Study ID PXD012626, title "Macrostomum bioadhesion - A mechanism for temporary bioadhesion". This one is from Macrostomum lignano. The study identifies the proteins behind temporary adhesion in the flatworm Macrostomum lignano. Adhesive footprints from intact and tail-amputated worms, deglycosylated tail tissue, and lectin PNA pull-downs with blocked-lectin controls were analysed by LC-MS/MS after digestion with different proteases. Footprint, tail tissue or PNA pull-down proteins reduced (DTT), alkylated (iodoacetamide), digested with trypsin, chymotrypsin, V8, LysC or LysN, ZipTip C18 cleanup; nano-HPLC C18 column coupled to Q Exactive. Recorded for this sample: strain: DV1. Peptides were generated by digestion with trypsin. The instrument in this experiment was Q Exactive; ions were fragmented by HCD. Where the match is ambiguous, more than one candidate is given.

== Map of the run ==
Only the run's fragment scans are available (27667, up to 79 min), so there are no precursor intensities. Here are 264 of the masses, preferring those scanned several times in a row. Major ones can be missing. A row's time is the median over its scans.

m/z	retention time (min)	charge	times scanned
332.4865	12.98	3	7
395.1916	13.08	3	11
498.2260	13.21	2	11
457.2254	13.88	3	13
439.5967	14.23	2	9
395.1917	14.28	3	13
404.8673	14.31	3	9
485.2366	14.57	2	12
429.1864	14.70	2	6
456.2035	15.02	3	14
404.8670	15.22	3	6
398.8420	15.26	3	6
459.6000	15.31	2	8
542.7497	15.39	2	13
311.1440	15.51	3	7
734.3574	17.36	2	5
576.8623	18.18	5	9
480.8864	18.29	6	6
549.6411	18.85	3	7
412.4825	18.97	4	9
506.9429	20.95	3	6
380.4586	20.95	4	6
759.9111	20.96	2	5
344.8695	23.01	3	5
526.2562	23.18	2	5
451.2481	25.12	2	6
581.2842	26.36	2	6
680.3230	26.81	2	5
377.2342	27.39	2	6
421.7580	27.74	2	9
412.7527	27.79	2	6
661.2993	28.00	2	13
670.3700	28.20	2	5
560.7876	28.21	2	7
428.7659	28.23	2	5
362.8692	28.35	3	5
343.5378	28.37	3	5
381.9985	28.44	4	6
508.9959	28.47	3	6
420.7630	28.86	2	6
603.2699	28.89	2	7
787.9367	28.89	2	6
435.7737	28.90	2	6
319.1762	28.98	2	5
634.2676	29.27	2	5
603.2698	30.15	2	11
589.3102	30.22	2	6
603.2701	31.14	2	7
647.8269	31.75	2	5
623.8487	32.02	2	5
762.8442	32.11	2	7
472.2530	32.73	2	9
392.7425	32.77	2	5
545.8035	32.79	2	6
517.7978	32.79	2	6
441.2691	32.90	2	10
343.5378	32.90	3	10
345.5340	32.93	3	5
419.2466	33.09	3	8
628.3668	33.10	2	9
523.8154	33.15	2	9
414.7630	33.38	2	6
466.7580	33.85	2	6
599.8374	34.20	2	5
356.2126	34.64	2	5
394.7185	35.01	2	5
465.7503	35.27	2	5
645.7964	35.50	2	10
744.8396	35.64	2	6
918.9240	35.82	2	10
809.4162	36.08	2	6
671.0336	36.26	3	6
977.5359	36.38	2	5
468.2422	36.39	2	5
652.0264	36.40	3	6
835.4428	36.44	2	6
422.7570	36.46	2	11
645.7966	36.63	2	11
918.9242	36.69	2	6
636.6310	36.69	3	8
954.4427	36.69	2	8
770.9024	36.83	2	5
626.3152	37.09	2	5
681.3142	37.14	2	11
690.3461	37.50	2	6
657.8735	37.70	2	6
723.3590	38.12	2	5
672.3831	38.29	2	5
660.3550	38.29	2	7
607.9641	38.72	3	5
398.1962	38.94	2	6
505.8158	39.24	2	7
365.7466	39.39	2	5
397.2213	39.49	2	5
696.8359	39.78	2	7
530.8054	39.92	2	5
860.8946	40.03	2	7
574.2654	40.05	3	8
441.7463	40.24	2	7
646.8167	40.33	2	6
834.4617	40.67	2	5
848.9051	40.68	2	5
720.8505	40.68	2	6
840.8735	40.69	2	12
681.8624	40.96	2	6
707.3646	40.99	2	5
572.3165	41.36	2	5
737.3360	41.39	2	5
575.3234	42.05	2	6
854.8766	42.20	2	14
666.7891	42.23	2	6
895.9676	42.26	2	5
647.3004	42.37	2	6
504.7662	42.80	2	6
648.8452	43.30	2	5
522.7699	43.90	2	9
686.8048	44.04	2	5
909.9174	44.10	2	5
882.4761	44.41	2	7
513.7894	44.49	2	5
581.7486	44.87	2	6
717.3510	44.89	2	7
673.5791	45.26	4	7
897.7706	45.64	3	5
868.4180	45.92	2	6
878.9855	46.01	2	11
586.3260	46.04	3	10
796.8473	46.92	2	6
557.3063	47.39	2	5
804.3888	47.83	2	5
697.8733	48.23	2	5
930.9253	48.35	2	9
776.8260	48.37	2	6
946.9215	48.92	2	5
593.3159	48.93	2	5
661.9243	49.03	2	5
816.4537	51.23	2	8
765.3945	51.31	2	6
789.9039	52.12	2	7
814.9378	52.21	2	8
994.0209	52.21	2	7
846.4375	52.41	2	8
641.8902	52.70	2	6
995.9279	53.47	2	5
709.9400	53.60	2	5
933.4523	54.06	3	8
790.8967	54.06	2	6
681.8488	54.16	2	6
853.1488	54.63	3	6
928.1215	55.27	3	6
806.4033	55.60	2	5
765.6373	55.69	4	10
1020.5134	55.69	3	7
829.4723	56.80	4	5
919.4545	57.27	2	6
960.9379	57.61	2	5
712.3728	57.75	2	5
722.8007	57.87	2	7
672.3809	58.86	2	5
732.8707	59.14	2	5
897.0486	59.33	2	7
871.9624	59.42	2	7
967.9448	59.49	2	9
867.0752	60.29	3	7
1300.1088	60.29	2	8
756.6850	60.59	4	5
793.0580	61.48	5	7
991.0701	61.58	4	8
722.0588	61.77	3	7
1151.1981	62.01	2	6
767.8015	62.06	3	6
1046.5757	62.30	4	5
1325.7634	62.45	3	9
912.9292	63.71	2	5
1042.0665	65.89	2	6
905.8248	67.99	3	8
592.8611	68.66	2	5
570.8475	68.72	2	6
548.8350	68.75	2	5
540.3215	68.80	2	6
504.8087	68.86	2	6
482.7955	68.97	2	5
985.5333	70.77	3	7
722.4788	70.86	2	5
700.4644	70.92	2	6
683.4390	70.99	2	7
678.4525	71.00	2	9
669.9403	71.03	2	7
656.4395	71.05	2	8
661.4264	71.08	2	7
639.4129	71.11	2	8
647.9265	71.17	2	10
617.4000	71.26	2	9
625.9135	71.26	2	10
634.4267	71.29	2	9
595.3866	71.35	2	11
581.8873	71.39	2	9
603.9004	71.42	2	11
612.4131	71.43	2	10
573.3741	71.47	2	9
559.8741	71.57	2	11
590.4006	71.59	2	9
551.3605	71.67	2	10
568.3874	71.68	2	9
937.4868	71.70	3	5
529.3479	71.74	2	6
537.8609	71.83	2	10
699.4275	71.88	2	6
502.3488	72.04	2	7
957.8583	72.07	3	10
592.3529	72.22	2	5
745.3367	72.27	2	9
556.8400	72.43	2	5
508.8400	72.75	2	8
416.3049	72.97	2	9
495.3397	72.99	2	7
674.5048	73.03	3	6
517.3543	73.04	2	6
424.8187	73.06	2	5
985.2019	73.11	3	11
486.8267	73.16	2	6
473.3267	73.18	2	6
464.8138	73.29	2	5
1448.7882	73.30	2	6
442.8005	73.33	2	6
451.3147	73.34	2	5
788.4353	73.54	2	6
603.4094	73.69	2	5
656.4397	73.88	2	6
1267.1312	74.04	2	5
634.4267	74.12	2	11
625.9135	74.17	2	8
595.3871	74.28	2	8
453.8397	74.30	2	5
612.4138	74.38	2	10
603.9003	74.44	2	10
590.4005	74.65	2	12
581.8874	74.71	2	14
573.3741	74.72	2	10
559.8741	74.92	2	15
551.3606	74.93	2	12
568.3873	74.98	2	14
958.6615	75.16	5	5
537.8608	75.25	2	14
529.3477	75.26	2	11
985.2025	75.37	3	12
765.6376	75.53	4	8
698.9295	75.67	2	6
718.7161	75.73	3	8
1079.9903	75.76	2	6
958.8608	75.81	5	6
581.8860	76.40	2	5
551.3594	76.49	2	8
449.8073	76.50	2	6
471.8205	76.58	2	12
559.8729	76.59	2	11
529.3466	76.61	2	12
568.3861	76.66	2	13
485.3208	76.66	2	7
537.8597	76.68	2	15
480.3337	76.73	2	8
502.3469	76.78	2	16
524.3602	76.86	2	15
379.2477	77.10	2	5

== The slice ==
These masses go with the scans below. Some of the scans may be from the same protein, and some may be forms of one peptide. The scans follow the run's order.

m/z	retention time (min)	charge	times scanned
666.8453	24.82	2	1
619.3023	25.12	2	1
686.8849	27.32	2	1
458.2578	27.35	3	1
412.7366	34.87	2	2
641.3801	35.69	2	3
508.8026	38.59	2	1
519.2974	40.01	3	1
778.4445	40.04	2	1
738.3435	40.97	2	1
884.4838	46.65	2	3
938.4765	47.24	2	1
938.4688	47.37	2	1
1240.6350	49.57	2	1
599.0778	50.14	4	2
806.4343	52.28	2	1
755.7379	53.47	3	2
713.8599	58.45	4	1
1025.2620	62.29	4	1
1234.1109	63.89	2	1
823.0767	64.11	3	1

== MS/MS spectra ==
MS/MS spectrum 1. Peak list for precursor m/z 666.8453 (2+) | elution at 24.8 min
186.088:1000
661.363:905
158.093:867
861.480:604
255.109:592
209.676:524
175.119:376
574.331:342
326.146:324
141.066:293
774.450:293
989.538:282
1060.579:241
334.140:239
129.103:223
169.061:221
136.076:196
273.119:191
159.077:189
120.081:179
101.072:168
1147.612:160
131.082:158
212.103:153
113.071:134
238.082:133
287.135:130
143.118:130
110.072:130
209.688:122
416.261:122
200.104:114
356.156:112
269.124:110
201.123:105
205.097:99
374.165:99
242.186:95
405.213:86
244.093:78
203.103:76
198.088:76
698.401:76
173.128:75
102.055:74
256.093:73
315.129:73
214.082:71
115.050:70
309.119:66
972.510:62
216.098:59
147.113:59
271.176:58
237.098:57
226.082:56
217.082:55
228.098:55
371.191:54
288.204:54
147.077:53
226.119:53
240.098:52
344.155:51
Candidate: NASAQSISGTGALR - very strong, 99%
Assignments: 101.072 [immonium Q]; 131.082 [internal AS-CO]; 141.066 [internal AS-H2O]; 158.093 [a2+]; 159.077 [internal AS]; 169.061 [b2-NH3+]; 173.128 [internal SI-CO]; 175.119 [y1+]; 186.088 [b2+]; 198.088 [internal QS-H2O]; 200.104 [internal AQ]; 201.123 [internal SI]; 216.098 [internal QS]; 255.109 [b3-H2O+]; 256.093 [b3-NH3+]; 269.124 [internal SAQ-H2O]; 271.176 [y2-NH3+]; 273.119 [b3+]; 287.135 [internal SAQ]; 288.204 [y2+]; 326.146 [b4-H2O+]; 344.155 [b4+]; 374.165 [internal SAQS]; 416.261 [y4+]; 574.331 [y6+]; 661.363 [y7+]; 774.450 [y8+]; 861.480 [y9+]; 972.510 [y10-NH3+]; 989.538 [y10+]; 1060.579 [y11+]; 1147.612 [y12+]

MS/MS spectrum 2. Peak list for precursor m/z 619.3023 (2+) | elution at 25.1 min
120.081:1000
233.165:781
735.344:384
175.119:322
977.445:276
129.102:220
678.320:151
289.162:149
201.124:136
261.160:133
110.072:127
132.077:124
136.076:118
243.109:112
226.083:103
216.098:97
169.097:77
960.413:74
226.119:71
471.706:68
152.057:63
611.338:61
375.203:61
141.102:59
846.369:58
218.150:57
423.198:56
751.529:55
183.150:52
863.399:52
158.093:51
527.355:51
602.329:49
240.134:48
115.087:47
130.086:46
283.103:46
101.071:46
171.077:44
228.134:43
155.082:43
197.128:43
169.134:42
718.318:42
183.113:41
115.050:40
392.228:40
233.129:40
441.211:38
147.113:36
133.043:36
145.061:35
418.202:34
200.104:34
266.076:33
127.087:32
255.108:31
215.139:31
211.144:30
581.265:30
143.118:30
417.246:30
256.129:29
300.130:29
Candidate: FINQGPYENR - very strong, 99%
Assignments: 101.071 [immonium Q]; 120.081 [immonium F]; 127.087 [internal GP-CO]; 136.076 [immonium Y]; 155.082 [internal GP]; 158.093 [y1-NH3+]; 175.119 [y1+]; 228.134 [internal IN]; 233.165 [a2+]; 243.109 [internal NQ]; 261.160 [b2+]; 289.162 [y2+]; 300.130 [internal NQG]; 375.203 [b3+]; 418.202 [y3+]; 423.198 [y7-H2O++]; 581.265 [y4+]; 678.320 [y5+]; 718.318 [y6-NH3+]; 735.344 [y6+]; 846.369 [y7-NH3+]; 863.399 [y7+]; 960.413 [y8-NH3+]; 977.445 [y8+]

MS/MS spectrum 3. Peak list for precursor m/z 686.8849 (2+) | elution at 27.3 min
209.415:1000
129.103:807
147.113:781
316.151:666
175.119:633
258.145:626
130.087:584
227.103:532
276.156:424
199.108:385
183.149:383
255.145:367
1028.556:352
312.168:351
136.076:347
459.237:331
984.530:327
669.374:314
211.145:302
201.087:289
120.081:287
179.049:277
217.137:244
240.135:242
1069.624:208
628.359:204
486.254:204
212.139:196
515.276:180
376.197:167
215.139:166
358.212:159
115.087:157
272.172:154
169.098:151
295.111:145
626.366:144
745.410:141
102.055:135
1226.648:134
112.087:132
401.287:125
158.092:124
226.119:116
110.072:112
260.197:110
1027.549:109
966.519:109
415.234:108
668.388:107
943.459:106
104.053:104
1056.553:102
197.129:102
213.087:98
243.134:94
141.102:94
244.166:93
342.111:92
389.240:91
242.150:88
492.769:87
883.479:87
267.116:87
Candidate: MLNRIPASTIEK - very strong, 99%
Assignments: 102.055 [immonium E]; 104.053 [immonium M]; 112.087 [immonium R-NH3]; 129.103 [y1-H2O+]; 130.087 [y1-NH3+]; 147.113 [y1+]; 217.137 [a2+]; 258.145 [y2-H2O+]; 276.156 [y2+]; 389.240 [y3+]; 492.769 [b9++]; 515.276 [b4+]; 628.359 [b5+]; 745.410 [y7+]; 883.479 [b8+]; 966.519 [b9-H2O+]; 984.530 [b9+]; 1226.648 [b11+]

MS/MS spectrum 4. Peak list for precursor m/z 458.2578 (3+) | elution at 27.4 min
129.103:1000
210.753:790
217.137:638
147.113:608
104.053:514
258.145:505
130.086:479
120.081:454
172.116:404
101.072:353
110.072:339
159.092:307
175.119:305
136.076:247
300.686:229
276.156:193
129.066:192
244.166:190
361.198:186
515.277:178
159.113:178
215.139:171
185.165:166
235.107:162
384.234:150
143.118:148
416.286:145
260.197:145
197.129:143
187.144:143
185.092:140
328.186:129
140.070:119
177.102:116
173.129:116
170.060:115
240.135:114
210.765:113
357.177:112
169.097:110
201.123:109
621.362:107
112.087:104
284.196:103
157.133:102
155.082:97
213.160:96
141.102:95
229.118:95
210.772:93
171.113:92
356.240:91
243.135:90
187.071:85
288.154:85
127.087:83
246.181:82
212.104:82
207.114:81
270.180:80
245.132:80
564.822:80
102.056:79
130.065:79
Same neutral mass as scan 3, at another charge and at about the same time. Recurring here: scan 3's b4+, y1+ and y2+.
Candidate: MLNRIPASTIEK - strong, 90%
Assignments: 102.056 [immonium E]; 104.053 [immonium M]; 112.087 [immonium R-NH3]; 129.103 [y1-H2O+]; 130.086 [y1-NH3+]; 147.113 [y1+]; 217.137 [a2+]; 245.132 [b2+]; 258.145 [b4++]; 276.156 [y2+]; 357.177 [internal PAST]; 384.234 [internal LNR]; 515.277 [b4+]; 564.822 [y10++]; 621.362 [y11++]

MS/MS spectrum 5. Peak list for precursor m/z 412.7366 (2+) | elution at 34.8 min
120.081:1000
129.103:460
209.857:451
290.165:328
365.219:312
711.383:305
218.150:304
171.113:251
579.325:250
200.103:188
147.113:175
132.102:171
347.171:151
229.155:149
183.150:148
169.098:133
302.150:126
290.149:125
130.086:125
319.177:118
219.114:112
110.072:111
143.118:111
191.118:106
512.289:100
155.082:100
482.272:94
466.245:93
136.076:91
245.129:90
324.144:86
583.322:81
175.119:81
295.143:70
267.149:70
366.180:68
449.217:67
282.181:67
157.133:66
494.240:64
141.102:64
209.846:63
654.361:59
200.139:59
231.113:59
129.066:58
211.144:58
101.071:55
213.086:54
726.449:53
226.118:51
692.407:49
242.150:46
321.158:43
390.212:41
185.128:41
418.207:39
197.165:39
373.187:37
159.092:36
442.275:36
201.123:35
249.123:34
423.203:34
Candidate: IGAAFFAK - very strong, 99%
Assignments: 120.081 [immonium F]; 129.103 [y1-H2O+]; 130.086 [y1-NH3+]; 143.118 [a2+]; 147.113 [y1+]; 171.113 [b2+]; 200.103 [internal GAA]; 200.139 [y2-H2O+]; 201.123 [y2-NH3+]; 218.150 [y2+]; 242.150 [b3+]; 290.149 [internal AAF]; 347.171 [internal GAAF]; 365.219 [y3+]; 366.180 [internal AFF]; 512.289 [y4+]; 583.322 [y5+]; 654.361 [y6+]; 711.383 [y7+]

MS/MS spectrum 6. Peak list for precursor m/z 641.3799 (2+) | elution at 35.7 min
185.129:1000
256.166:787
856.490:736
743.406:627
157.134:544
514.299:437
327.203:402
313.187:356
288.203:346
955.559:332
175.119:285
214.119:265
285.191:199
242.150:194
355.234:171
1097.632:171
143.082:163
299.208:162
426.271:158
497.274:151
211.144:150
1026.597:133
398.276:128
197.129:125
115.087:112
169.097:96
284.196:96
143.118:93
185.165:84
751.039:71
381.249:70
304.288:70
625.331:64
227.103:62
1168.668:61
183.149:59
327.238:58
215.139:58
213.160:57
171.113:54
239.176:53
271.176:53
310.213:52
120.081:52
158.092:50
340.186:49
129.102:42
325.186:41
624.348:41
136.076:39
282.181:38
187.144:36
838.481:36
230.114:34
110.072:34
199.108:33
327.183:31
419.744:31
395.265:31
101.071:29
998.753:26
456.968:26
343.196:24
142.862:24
Candidate: IAAAVLTQPELR - very strong, 99%
Assignments: 101.071 [immonium Q]; 115.087 [internal AA-CO]; 143.082 [internal AA]; 143.118 [internal AV-CO]; 157.134 [a2+]; 158.092 [y1-NH3+]; 171.113 [internal AV]; 175.119 [y1+]; 185.129 [b2+]; 185.165 [internal VL-CO]; 187.144 [internal LT-CO]; 197.129 [internal LT-H2O]; 199.108 [internal PE-CO]; 213.160 [internal VL]; 214.119 [internal AAA]; 215.139 [internal LT]; 227.103 [internal PE]; 230.114 [internal TQ]; 242.150 [internal AAV]; 256.166 [b3+]; 271.176 [y2-NH3+]; 284.196 [internal AVL]; 288.203 [y2+]; 299.208 [a4+]; 313.187 [internal AAAV]; 325.186 [internal LTQ-H2O]; 327.203 [b4+]; 340.186 [internal PEL]; 343.196 [internal LTQ]; 355.234 [internal AAVL]; 398.276 [a5+]; 419.744 [y7-H2O++]; 426.271 [b5+]; 497.274 [y4-NH3+]; 514.299 [y4+]; 624.348 [y5-H2O+]; 625.331 [y5-NH3+]; 743.406 [y6+]; 838.481 [y7-H2O+]; 856.490 [y7+]; 955.559 [y8+]; 1026.597 [y9+]; 1097.632 [y10+]; 1168.668 [y11+]

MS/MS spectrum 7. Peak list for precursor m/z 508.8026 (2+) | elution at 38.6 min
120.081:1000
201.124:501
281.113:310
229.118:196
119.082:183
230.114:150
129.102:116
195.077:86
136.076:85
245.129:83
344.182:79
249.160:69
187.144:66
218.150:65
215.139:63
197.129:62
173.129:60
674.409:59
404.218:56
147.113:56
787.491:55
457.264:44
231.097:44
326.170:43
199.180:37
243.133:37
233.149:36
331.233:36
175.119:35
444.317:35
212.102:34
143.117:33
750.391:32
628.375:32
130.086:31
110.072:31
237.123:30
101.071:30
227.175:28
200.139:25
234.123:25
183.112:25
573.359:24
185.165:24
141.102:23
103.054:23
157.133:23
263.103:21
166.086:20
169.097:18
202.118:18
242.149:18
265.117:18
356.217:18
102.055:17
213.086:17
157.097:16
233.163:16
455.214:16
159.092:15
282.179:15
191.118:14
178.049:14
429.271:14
Candidate: TQLTELLAK - very strong, 99%
Assignments: 101.071 [immonium Q]; 102.055 [immonium E]; 129.102 [y1-H2O+]; 130.086 [y1-NH3+]; 147.113 [y1+]; 200.139 [y2-H2O+]; 201.124 [y2-NH3+]; 202.118 [a2+]; 212.102 [b2-H2O+]; 213.086 [b2-NH3+]; 218.150 [y2+]; 230.114 [b2+]; 326.170 [b3-NH3+]; 331.233 [y3+]; 344.182 [internal LTE]; 356.217 [internal ELL]; 444.317 [y4+]; 457.264 [internal LTEL]; 573.359 [y5+]; 674.409 [y6+]; 787.491 [y7+]

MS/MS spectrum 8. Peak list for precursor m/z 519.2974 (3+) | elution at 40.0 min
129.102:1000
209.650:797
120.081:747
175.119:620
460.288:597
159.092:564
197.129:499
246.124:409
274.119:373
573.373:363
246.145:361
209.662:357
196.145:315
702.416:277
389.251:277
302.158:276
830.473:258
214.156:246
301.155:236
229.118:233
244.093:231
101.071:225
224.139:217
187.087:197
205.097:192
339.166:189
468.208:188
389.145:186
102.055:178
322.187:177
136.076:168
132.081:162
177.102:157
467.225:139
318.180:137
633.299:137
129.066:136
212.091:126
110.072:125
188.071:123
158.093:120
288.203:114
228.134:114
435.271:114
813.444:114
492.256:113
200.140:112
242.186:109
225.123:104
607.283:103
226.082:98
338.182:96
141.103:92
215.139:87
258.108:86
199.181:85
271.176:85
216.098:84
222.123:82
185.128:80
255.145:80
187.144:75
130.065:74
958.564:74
Candidate: QLNELKQELATLR - very strong, 99%
Assignments: 101.071 [a1+]; 102.055 [immonium E]; 158.093 [y1-NH3+]; 175.119 [y1+]; 214.156 [a2+]; 224.139 [b2-H2O+]; 225.123 [b2-NH3+]; 271.176 [y2-NH3+]; 288.203 [y2+]; 338.182 [b3-H2O+]; 339.166 [b3-NH3+]; 389.251 [y3+]; 460.288 [y4+]; 467.225 [b4-H2O+]; 468.208 [b4-NH3+]; 492.256 [b8++]; 573.373 [y5+]; 702.416 [y6+]; 813.444 [y7-NH3+]; 830.473 [y7+]; 958.564 [y8+]

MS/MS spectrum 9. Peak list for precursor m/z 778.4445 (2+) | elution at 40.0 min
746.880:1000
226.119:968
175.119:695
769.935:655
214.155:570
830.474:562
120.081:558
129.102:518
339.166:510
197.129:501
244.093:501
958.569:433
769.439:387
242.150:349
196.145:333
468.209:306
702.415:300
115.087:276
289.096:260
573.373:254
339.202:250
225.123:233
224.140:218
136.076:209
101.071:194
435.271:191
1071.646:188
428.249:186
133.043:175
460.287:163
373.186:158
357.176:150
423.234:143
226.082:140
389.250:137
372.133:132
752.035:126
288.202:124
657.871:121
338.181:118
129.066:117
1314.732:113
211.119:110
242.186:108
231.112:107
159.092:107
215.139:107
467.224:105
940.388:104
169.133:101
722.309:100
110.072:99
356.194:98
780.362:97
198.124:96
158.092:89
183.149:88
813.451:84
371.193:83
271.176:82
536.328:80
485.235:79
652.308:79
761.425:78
The same neutral mass as scan 8, in a different charge state and at about the same time. The peaks in common include that scan's y1+, y2+, y3+, y4+, y5+, y6+, y7+ and y8+.
Candidate: QLNELKQELATLR - very strong, 99%
Assignments: 101.071 [a1+]; 158.092 [y1-NH3+]; 175.119 [y1+]; 197.129 [internal TL-H2O]; 214.155 [a2+]; 215.139 [internal TL]; 224.140 [b2-H2O+]; 225.123 [b2-NH3+]; 226.082 [internal NE-H2O]; 242.150 [b2+]; 242.186 [internal LK]; 244.093 [internal NE]; 271.176 [y2-NH3+]; 288.202 [y2+]; 338.181 [b3-H2O+]; 339.166 [b3-NH3+]; 356.194 [b3+]; 357.176 [internal LNE]; 371.193 [internal QEL]; 389.250 [y3+]; 460.287 [y4+]; 467.224 [b4-H2O+]; 468.209 [b4-NH3+]; 485.235 [b4+]; 536.328 [y9++]; 573.373 [y5+]; 657.871 [y11++]; 702.415 [y6+]; 769.439 [parent-H2O++]; 769.935 [parent-NH3++]; 813.451 [y7-NH3+]; 830.474 [y7+]; 958.569 [y8+]; 1071.646 [y9+]; 1314.732 [y11+]

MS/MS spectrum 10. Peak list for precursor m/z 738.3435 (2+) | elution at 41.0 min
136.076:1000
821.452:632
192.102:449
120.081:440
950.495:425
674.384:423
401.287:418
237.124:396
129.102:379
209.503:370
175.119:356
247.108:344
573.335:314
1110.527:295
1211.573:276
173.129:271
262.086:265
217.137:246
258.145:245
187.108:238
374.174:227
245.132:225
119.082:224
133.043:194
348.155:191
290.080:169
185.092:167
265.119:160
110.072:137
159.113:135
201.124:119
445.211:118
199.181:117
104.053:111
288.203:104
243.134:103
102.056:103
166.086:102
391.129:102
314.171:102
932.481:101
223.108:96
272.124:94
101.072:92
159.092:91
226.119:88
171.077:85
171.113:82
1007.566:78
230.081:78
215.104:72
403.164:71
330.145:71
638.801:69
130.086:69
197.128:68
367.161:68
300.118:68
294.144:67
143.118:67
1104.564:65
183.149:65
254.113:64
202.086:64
Candidate: YTTC[Carbamidomethyl]EFTGDILR - very strong, 99%
Assignments: 102.056 [immonium E]; 120.081 [immonium F]; 133.043 [immonium C(cam)]; 136.076 [immonium Y]; 175.119 [y1+]; 237.124 [a2+]; 247.108 [b2-H2O+]; 262.086 [internal TC[Carbamidomethyl]]; 265.119 [b2+]; 288.203 [y2+]; 290.080 [internal C[Carbamidomethyl]E]; 348.155 [b3-H2O+]; 391.129 [internal TC[Carbamidomethyl]E]; 401.287 [y3+]; 573.335 [y5+]; 674.384 [y6+]; 821.452 [y7+]; 932.481 [y8-H2O+]; 950.495 [y8+]; 1110.527 [y9+]; 1211.573 [y10+]

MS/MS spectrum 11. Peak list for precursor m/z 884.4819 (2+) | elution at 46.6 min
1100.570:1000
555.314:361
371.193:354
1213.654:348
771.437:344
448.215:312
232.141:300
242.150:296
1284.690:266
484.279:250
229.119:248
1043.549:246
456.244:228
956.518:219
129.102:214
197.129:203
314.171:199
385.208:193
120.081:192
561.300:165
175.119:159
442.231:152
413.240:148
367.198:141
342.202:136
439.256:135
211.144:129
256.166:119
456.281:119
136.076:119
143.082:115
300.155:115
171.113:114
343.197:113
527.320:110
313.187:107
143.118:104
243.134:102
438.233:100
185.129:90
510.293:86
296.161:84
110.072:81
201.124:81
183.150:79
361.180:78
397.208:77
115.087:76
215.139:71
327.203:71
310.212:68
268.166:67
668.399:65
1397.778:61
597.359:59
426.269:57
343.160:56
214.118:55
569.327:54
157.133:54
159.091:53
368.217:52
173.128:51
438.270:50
Candidate: AAVELALGSANPILSEGR - very strong, 99%
Assignments: 115.087 [a2+]; 143.082 [b2+]; 143.118 [internal AV-CO]; 157.133 [internal LA-CO]; 171.113 [internal AV]; 173.128 [internal LS-CO]; 175.119 [y1+]; 183.150 [internal PI-CO]; 185.129 [internal LA]; 201.124 [internal LS]; 211.144 [internal PI]; 215.139 [internal EL-CO]; 229.119 [internal VE]; 232.141 [y2+]; 242.150 [b3+]; 243.134 [internal EL]; 296.161 [internal ELA-H2O]; 300.155 [internal AVE]; 314.171 [internal ELA]; 342.202 [internal VEL]; 343.197 [a4+]; 361.180 [y3+]; 371.193 [b4+]; 413.240 [internal AVEL]; 438.270 [internal NPIL]; 448.215 [y4+]; 456.281 [a5+]; 484.279 [b5+]; 527.320 [a6+]; 555.314 [b6+]; 561.300 [y5+]; 668.399 [b7+]; 771.437 [y7+]; 956.518 [y9+]; 1043.549 [y10+]; 1100.570 [y11+]; 1213.654 [y12+]; 1284.690 [y13+]; 1397.778 [y14+]

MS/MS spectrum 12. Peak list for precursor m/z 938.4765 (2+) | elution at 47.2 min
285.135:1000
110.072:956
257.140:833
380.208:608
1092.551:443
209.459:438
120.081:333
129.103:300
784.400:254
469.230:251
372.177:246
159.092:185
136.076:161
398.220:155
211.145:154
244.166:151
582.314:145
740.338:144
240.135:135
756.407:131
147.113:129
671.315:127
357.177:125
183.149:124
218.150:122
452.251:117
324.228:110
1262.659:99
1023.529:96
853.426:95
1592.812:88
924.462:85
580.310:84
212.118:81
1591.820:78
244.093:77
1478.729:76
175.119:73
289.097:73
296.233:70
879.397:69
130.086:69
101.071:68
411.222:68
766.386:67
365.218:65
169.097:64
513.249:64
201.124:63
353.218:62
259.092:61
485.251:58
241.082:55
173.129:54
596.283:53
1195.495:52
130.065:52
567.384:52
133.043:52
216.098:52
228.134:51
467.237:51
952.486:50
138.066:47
Candidate: HFLSEGLPAALC[Carbamidomethyl]QSFAK - very strong, 99%
Assignments: 101.071 [immonium Q]; 110.072 [immonium H]; 120.081 [immonium F]; 129.103 [y1-H2O+]; 130.086 [y1-NH3+]; 133.043 [immonium C(cam)]; 147.113 [y1+]; 169.097 [internal PA]; 183.149 [internal LP-CO]; 201.124 [y2-NH3+]; 211.145 [internal LP]; 216.098 [internal QS]; 218.150 [y2+]; 240.135 [internal PAA]; 257.140 [a2+]; 285.135 [b2+]; 289.097 [internal C[Carbamidomethyl]Q]; 353.218 [internal LPAA]; 365.218 [y3+]; 380.208 [b3-H2O+]; 398.220 [b3+]; 452.251 [y4+]; 467.237 [b4-H2O+]; 485.251 [b4+]; 513.249 [internal PAALC[Carbamidomethyl]]; 580.310 [y5+]; 596.283 [b5-H2O+]; 671.315 [b6+]; 740.338 [y6+]; 756.407 [a7+]; 766.386 [b7-H2O+]; 784.400 [b7+]; 853.426 [y7+]; 924.462 [y8+]; 952.486 [b9+]; 1023.529 [b10+]; 1092.551 [y10+]; 1262.659 [y12+]; 1478.729 [y14+]; 1591.820 [y15+]; 1592.812 [y15+ isotope]

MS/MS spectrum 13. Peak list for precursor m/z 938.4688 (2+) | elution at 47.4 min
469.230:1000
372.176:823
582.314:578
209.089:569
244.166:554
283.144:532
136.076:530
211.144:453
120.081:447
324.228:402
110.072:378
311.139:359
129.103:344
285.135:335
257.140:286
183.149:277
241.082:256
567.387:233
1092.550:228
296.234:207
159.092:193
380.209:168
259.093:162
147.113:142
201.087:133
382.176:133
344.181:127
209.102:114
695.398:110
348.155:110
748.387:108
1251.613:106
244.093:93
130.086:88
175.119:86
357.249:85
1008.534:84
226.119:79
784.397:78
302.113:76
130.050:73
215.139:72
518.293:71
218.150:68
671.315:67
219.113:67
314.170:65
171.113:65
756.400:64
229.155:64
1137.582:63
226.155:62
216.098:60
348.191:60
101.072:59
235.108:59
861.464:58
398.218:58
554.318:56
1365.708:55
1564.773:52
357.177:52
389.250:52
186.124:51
The same precursor as scan 12 and at about the same time. Shared peaks include scan 12's b2+, b3+, b6+, b7+, y1+, y2+ and y10+.
Candidate: HFLSEGLPAALC[Carbamidomethyl]QSFAK - strong, 85% or none of these - very weak, 15%
Assignments: 101.072 [immonium Q]; 110.072 [immonium H]; 120.081 [immonium F]; 129.103 [y1-H2O+]; 130.086 [y1-NH3+]; 147.113 [y1+]; 218.150 [y2+]; 257.140 [a2+]; 285.135 [b2+]; 348.191 [y3-NH3+]; 380.209 [b3-H2O+]; 398.218 [b3+]; 671.315 [b6+]; 756.400 [a7+]; 784.397 [b7+]; 1092.550 [y10+]
Another precursor seems to contribute: YFAELNEFLTEENKK/2 at m/z 937.96, with 311.139 [b2+]; 382.176 [b3+]; 389.250 [y3+]; 518.293 [y4+]; 748.387 [y6+]; 861.464 [y7+]; 1008.534 [y8+]; 1137.582 [y9+]; 1251.613 [y10+]

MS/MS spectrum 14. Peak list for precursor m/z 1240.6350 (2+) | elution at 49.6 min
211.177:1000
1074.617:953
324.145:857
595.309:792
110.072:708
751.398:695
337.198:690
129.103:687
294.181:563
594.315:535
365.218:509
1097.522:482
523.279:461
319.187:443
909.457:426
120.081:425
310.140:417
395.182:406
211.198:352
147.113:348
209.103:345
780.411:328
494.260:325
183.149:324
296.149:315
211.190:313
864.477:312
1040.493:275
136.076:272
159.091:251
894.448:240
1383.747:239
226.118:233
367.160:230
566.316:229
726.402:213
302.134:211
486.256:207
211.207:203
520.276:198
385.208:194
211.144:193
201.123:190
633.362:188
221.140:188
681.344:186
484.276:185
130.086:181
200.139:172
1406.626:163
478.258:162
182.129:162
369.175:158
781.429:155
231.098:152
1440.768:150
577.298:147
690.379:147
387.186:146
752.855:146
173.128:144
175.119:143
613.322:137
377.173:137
Candidate: KAHWASVEMGPPDPILGVTEAFK - very strong, 99%
Assignments: 110.072 [immonium H]; 120.081 [immonium F]; 129.103 [y1-H2O+]; 130.086 [y1-NH3+]; 147.113 [y1+]; 159.091 [immonium W]; 173.128 [internal VT-CO]; 182.129 [b2-H2O+]; 183.149 [internal PI-CO]; 200.139 [b2+]; 201.123 [internal VT]; 209.103 [internal AH]; 211.144 [internal PI]; 231.098 [internal TE]; 294.181 [y2+]; 296.149 [internal HW-CO]; 302.134 [internal TEA]; 310.140 [internal PPD]; 319.187 [b3-H2O+]; 324.145 [internal HW]; 337.198 [b3+]; 365.218 [y3+]; 367.160 [internal GPPD]; 387.186 [internal ASVE]; 395.182 [internal AHW]; 494.260 [y4+]; 520.276 [internal PPDPI]; 523.279 [b4+]; 566.316 [a5+]; 594.315 [b5+]; 595.309 [y5+]; 633.362 [internal PPDPIL]; 681.344 [b6+]; 751.398 [y7+]; 780.411 [b7+]; 864.477 [y8+]; 909.457 [b8+]; 1040.493 [b9+]; 1074.617 [y10+]; 1097.522 [b10+]; 1383.747 [y13+]; 1440.768 [y14+]

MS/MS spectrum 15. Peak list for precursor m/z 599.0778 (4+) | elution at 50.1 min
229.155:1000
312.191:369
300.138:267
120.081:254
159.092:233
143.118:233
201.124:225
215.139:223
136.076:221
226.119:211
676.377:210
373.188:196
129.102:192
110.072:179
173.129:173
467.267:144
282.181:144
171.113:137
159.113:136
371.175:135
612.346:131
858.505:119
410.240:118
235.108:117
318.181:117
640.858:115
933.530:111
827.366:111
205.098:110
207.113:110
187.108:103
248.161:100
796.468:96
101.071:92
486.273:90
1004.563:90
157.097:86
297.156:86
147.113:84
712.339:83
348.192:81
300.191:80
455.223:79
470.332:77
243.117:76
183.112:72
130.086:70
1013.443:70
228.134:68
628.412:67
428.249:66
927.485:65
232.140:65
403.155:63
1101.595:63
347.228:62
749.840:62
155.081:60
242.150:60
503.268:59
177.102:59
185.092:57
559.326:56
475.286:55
Candidate: ISVAGISSNNVAYLAHAIHQVTK - very strong, 99%
Assignments: 101.071 [immonium Q]; 110.072 [immonium H]; 129.102 [y1-H2O+]; 130.086 [y1-NH3+]; 136.076 [immonium Y]; 147.113 [y1+]; 173.129 [a2+]; 183.112 [b2-H2O+]; 201.124 [b2+]; 228.134 [internal VAG]; 242.150 [internal AGI]; 248.161 [y2+]; 282.181 [b3-H2O+]; 300.191 [b3+]; 347.228 [y3+]; 348.192 [internal AYL]; 403.155 [internal SSNN]; 410.240 [b5-H2O+]; 428.249 [b5+]; 467.267 [y8++]; 475.286 [y4+]; 559.326 [y10++]; 612.346 [y5+]; 640.858 [y11++]; 676.377 [y12++]; 796.468 [y7+]; 933.530 [y8+]; 1004.563 [y9+]

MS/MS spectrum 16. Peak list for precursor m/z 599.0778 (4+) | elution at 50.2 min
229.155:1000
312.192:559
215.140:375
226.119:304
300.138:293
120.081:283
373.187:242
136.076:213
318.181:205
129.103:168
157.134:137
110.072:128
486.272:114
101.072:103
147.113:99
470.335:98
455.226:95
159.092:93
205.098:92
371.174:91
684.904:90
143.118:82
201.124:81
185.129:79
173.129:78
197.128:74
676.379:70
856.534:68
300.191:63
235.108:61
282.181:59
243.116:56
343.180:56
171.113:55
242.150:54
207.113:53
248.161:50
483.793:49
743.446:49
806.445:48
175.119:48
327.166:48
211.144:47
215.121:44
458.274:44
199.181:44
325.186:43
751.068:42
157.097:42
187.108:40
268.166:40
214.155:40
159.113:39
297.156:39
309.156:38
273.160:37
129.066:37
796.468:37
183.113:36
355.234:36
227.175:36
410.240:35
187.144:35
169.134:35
Same precursor as scan 15 and at about the same time. The peaks in common include that scan's b2+, b3+, y1+, y2+, y7+ and y12++.
Candidate: ISVAGISSNNVAYLAHAIHQVTK - strong, 90%
Assignments: 101.072 [immonium Q]; 110.072 [immonium H]; 129.103 [y1-H2O+]; 136.076 [immonium Y]; 147.113 [y1+]; 173.129 [a2+]; 183.113 [b2-H2O+]; 201.124 [b2+]; 248.161 [y2+]; 282.181 [b3-H2O+]; 300.191 [b3+]; 410.240 [b5-H2O+]; 676.379 [y12++]; 796.468 [y7+]

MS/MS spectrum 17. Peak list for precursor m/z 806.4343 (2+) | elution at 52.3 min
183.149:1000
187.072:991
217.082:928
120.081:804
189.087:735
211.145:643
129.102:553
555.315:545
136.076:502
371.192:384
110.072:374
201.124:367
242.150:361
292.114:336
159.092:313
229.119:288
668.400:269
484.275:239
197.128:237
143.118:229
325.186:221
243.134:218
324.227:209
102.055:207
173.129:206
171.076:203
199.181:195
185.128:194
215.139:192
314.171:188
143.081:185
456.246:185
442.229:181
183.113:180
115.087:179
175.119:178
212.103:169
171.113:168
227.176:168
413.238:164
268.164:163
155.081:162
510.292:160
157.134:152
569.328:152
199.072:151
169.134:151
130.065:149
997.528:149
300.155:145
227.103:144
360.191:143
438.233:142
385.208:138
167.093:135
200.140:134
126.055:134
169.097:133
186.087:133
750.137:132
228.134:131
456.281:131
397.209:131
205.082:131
Against scan 11, the neutral mass is about 156.10 Da lighter. The peaks in common include scan 11's b2+, b3+, b4+, b5+, b6+ and b7+. Moved by the same mass: scan 11's y3+ to 205.082 (y2+ here), y4+ to 292.114 (y3+ here).
Candidate: AAVELALGSANPILSEG - very strong, 99%
Assignments: 102.055 [immonium E]; 115.087 [a2+]; 143.081 [b2+]; 187.072 [y2-H2O+]; 205.082 [y2+]; 242.150 [b3+]; 292.114 [y3+]; 300.155 [internal AVE]; 314.171 [internal ELA]; 324.227 [internal PIL]; 325.186 [internal NPI]; 371.192 [b4+]; 413.238 [internal AVEL]; 456.281 [a5+]; 484.275 [b5+]; 555.315 [b6+]; 668.400 [b7+]; 997.528 [b11+]

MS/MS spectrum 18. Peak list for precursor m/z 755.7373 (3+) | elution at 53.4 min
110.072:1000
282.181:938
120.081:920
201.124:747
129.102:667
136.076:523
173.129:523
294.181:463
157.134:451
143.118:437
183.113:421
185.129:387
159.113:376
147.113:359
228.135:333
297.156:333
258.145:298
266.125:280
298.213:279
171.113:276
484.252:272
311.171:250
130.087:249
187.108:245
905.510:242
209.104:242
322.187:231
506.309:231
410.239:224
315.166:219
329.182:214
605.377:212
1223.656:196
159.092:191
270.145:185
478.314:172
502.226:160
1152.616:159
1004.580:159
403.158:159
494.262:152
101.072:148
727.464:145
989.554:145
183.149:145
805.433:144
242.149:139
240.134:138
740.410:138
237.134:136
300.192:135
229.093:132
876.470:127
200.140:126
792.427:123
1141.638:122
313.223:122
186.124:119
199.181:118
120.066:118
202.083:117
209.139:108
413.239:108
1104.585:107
Against scan 15, this peptide measures about 128.09 Da lighter. Shared peaks include scan 15's b2+ and b3+. Moved by the same mass: scan 15's y2+ to 120.066 (y1+ here), y5+ to 484.252 (y4+ here), y8+ to 805.433 (y7+ here), y9+ to 876.470 (y8+ here).
Candidate: ISVAGISSNNVAYLAHAIHQVT - strong, 90%
Assignments: 101.072 [immonium Q]; 110.072 [immonium H]; 120.066 [y1+]; 136.076 [immonium Y]; 173.129 [a2+]; 183.113 [b2-H2O+]; 201.124 [b2+]; 228.135 [internal VAG]; 240.134 [internal SVA-H2O]; 242.149 [internal AGI]; 258.145 [internal SVA]; 282.181 [b3-H2O+]; 300.192 [b3+]; 315.166 [internal SVAG]; 322.187 [internal LAH]; 329.182 [y3-H2O+]; 403.158 [internal SSNN]; 410.239 [b5-H2O+]; 484.252 [y4+]; 805.433 [y7+]; 876.470 [y8+]; 989.554 [y9+]; 1152.616 [y10+]; 1223.656 [y11+]

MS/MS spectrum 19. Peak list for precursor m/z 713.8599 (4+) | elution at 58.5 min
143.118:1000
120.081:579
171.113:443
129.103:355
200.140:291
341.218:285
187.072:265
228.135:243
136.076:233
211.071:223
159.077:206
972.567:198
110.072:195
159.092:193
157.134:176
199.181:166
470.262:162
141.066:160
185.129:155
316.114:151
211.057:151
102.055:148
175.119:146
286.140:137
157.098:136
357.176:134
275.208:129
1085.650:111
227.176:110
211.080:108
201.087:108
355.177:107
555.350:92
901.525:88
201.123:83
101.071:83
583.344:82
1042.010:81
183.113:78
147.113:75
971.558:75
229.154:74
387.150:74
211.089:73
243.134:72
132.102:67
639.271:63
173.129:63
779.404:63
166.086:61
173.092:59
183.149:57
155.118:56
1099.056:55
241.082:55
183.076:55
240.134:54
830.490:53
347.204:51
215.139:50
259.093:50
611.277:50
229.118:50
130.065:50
Candidate: AVVGEEALSADDHLYLEFLNNFEKK at M+1 - weak, 60% or none of these - weak, 40%
Assignments: 102.055 [immonium E]; 110.072 [immonium H]; 120.081 [immonium F]; 129.103 [y1-H2O+]; 136.076 [immonium Y]; 143.118 [a2+]; 147.113 [y1+]; 171.113 [b2+]; 275.208 [y2+]; 286.140 [internal VGE]; 316.114 [internal GEE]; 387.150 [internal GEEA]; 779.404 [y6+]; 1042.010 [y17++]

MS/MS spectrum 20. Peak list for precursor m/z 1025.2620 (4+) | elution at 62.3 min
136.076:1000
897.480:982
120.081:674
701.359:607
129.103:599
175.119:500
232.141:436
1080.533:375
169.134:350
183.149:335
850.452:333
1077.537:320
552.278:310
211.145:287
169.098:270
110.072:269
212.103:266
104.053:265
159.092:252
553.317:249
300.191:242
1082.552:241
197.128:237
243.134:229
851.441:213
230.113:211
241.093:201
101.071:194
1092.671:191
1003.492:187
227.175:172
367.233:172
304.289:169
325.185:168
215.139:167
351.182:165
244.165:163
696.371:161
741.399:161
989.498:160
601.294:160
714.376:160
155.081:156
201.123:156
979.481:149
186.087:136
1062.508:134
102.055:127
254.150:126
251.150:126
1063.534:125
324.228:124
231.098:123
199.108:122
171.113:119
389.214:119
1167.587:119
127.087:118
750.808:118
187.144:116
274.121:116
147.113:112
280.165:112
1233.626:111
Candidate: NGSITQIPILSMPN[Deamidated]DDITHPIPDLTGYITEGQIYVDR - weak, 55% or NGSITQIPILSMPNDDITHPIPDLTGYITEGQIYVDR at M+1 - very weak, 5% or none of these - weak, 40%
Deamidation and a 13C precursor both add about 1 Da.
Assignments (top candidate): 101.071 [immonium Q]; 102.055 [immonium E]; 104.053 [immonium M]; 110.072 [immonium H]; 136.076 [immonium Y]; 175.119 [y1+]; 241.093 [b3-H2O+]; 324.228 [internal IPI]; 389.214 [y3+]; 552.278 [y4+]; 601.294 [b6+]; 696.371 [b7-H2O+]; 714.376 [b7+]; 979.481 [y8+]; 1080.533 [y9+]

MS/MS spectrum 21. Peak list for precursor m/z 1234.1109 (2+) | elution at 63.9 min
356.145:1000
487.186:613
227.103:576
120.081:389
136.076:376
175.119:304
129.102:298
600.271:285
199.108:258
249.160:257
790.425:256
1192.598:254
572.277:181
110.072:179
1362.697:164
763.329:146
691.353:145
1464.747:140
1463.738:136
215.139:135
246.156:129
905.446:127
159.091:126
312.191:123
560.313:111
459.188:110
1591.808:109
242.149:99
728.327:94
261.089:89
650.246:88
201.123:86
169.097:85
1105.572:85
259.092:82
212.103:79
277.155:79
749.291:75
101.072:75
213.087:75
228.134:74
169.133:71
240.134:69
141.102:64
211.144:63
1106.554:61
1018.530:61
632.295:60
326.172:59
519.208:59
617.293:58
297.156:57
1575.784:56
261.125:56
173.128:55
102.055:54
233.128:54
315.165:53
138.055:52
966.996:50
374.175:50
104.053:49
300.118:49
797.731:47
Candidate: IYPEEMIQTGISSIDVMNSIAR - very strong, 99%
Assignments: 101.072 [immonium Q]; 102.055 [immonium E]; 104.053 [immonium M]; 136.076 [immonium Y]; 175.119 [y1+]; 246.156 [y2+]; 249.160 [a2+]; 277.155 [b2+]; 297.156 [internal NSI-H2O]; 315.165 [internal NSI]; 356.145 [internal PEE]; 374.175 [internal EMI]; 487.186 [internal PEEM]; 519.208 [internal YPEE]; 560.313 [y5+]; 600.271 [internal PEEMI]; 632.295 [b5+]; 691.353 [y6+]; 728.327 [internal PEEMIQ]; 763.329 [b6+]; 790.425 [y7+]; 905.446 [y8+]; 1018.530 [y9+]; 1105.572 [y10+]; 1192.598 [y11+]; 1362.697 [y13+]; 1463.738 [y14+]; 1464.747 [y14+ isotope]; 1591.808 [y15+]

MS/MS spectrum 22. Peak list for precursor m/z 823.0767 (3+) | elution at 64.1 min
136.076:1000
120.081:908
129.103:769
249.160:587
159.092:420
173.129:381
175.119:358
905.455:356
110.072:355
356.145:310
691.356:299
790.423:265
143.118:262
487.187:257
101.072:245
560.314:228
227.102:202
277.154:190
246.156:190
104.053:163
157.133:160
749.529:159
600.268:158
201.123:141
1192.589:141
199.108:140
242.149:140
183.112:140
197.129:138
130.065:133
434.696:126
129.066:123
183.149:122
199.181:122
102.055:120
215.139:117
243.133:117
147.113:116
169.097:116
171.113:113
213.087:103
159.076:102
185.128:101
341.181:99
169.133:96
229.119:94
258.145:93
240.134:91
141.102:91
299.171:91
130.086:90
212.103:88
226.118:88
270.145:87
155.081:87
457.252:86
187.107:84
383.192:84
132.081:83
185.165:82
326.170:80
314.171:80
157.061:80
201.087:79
The same neutral mass as scan 21, at another charge and at about the same time. The peaks in common include that scan's b2+, y1+, y2+, y5+, y6+, y7+, y8+ and y11+.
Candidate: IYPEEMIQTGISSIDVMNSIAR - strong, 90%
Assignments: 101.072 [immonium Q]; 102.055 [immonium E]; 104.053 [immonium M]; 136.076 [immonium Y]; 175.119 [y1+]; 240.134 [internal GIS-H2O]; 246.156 [y2+]; 249.160 [a2+]; 258.145 [internal GIS]; 277.154 [b2+]; 356.145 [internal PEE]; 487.187 [internal PEEM]; 560.314 [y5+]; 600.268 [internal PEEMI]; 691.356 [y6+]; 790.423 [y7+]; 905.455 [y8+]; 1192.589 [y11+]

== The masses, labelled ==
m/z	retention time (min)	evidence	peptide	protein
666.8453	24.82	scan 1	NASAQSISGTGALR	Aspartate aminotransferase (A0A267DMS9)
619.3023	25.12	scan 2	FINQGPYENR	Vacuolar proton pump subunit B (A0A267F2C3)
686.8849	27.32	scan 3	MLNRIPASTIEK	Vacuolar proton pump subunit B (A0A267F2C3)
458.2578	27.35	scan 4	MLNRIPASTIEK	Vacuolar proton pump subunit B (A0A267F2C3)
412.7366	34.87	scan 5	IGAAFFAK	Aspartate aminotransferase (A0A267DMS9)
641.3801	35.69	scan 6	IAAAVLTQPELR	Aspartate aminotransferase (A0A267DMS9)
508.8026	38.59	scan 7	TQLTELLAK	Aspartate aminotransferase (A0A267DMS9)
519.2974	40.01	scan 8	QLNELKQELATLR	Uncharacterized protein (A0A267E4I6)
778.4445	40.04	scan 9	QLNELKQELATLR	Uncharacterized protein (A0A267E4I6)
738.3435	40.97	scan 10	YTTC[Carbamidomethyl]EFTGDILR	Vacuolar proton pump subunit B (A0A267F2C3)
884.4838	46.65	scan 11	AAVELALGSANPILSEGR	Aspartate aminotransferase (A0A267DMS9)
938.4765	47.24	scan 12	HFLSEGLPAALC[Carbamidomethyl]QSFAK	Aspartate aminotransferase (A0A267DMS9)
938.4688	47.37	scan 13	HFLSEGLPAALC[Carbamidomethyl]QSFAK	Aspartate aminotransferase (A0A267DMS9)
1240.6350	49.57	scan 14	KAHWASVEMGPPDPILGVTEAFK	Aspartate aminotransferase (A0A267DMS9)
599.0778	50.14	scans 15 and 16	ISVAGISSNNVAYLAHAIHQVTK	Aspartate aminotransferase (A0A267DMS9)
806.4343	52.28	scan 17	AAVELALGSANPILSEG	Aspartate aminotransferase (A0A267DMS9)
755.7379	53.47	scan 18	ISVAGISSNNVAYLAHAIHQVT	Aspartate aminotransferase (A0A267DMS9)
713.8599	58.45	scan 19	AVVGEEALSADDHLYLEFLNNFEKK at M+1 (uncertain)	Vacuolar proton pump subunit B (A0A267F2C3), if the peptide is right
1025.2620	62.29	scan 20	NGSITQIPILSMPN[Deamidated]DDITHPIPDLTGYITEGQIYVDR (uncertain)	Vacuolar proton pump subunit B (A0A267F2C3), if the peptide is right
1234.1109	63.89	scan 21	IYPEEMIQTGISSIDVMNSIAR	Vacuolar proton pump subunit B (A0A267F2C3)
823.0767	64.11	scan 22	IYPEEMIQTGISSIDVMNSIAR	Vacuolar proton pump subunit B (A0A267F2C3)

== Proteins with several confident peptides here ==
- Scans 1, 5, 6, 7, 11, 12, 13, 14, 15, 16, 17 and 18: 10 peptides of Aspartate aminotransferase (BOX15_Mlig003462g3, A0A267DMS9). These scans cover residues 26-48, 104-143, 258-274, 321-332, 351-359 and 403-425 of its 425 residues.
- Scans 2, 3, 4, 10, 21 and 22: 4 peptides of Vacuolar proton pump subunit B (BOX15_Mlig034546g1, A0A267F2C3). These scans cover residues 90-101, 145-166, 444-453 and 473-484 of its 494 residues. Scans 19 and 20 may belong here too.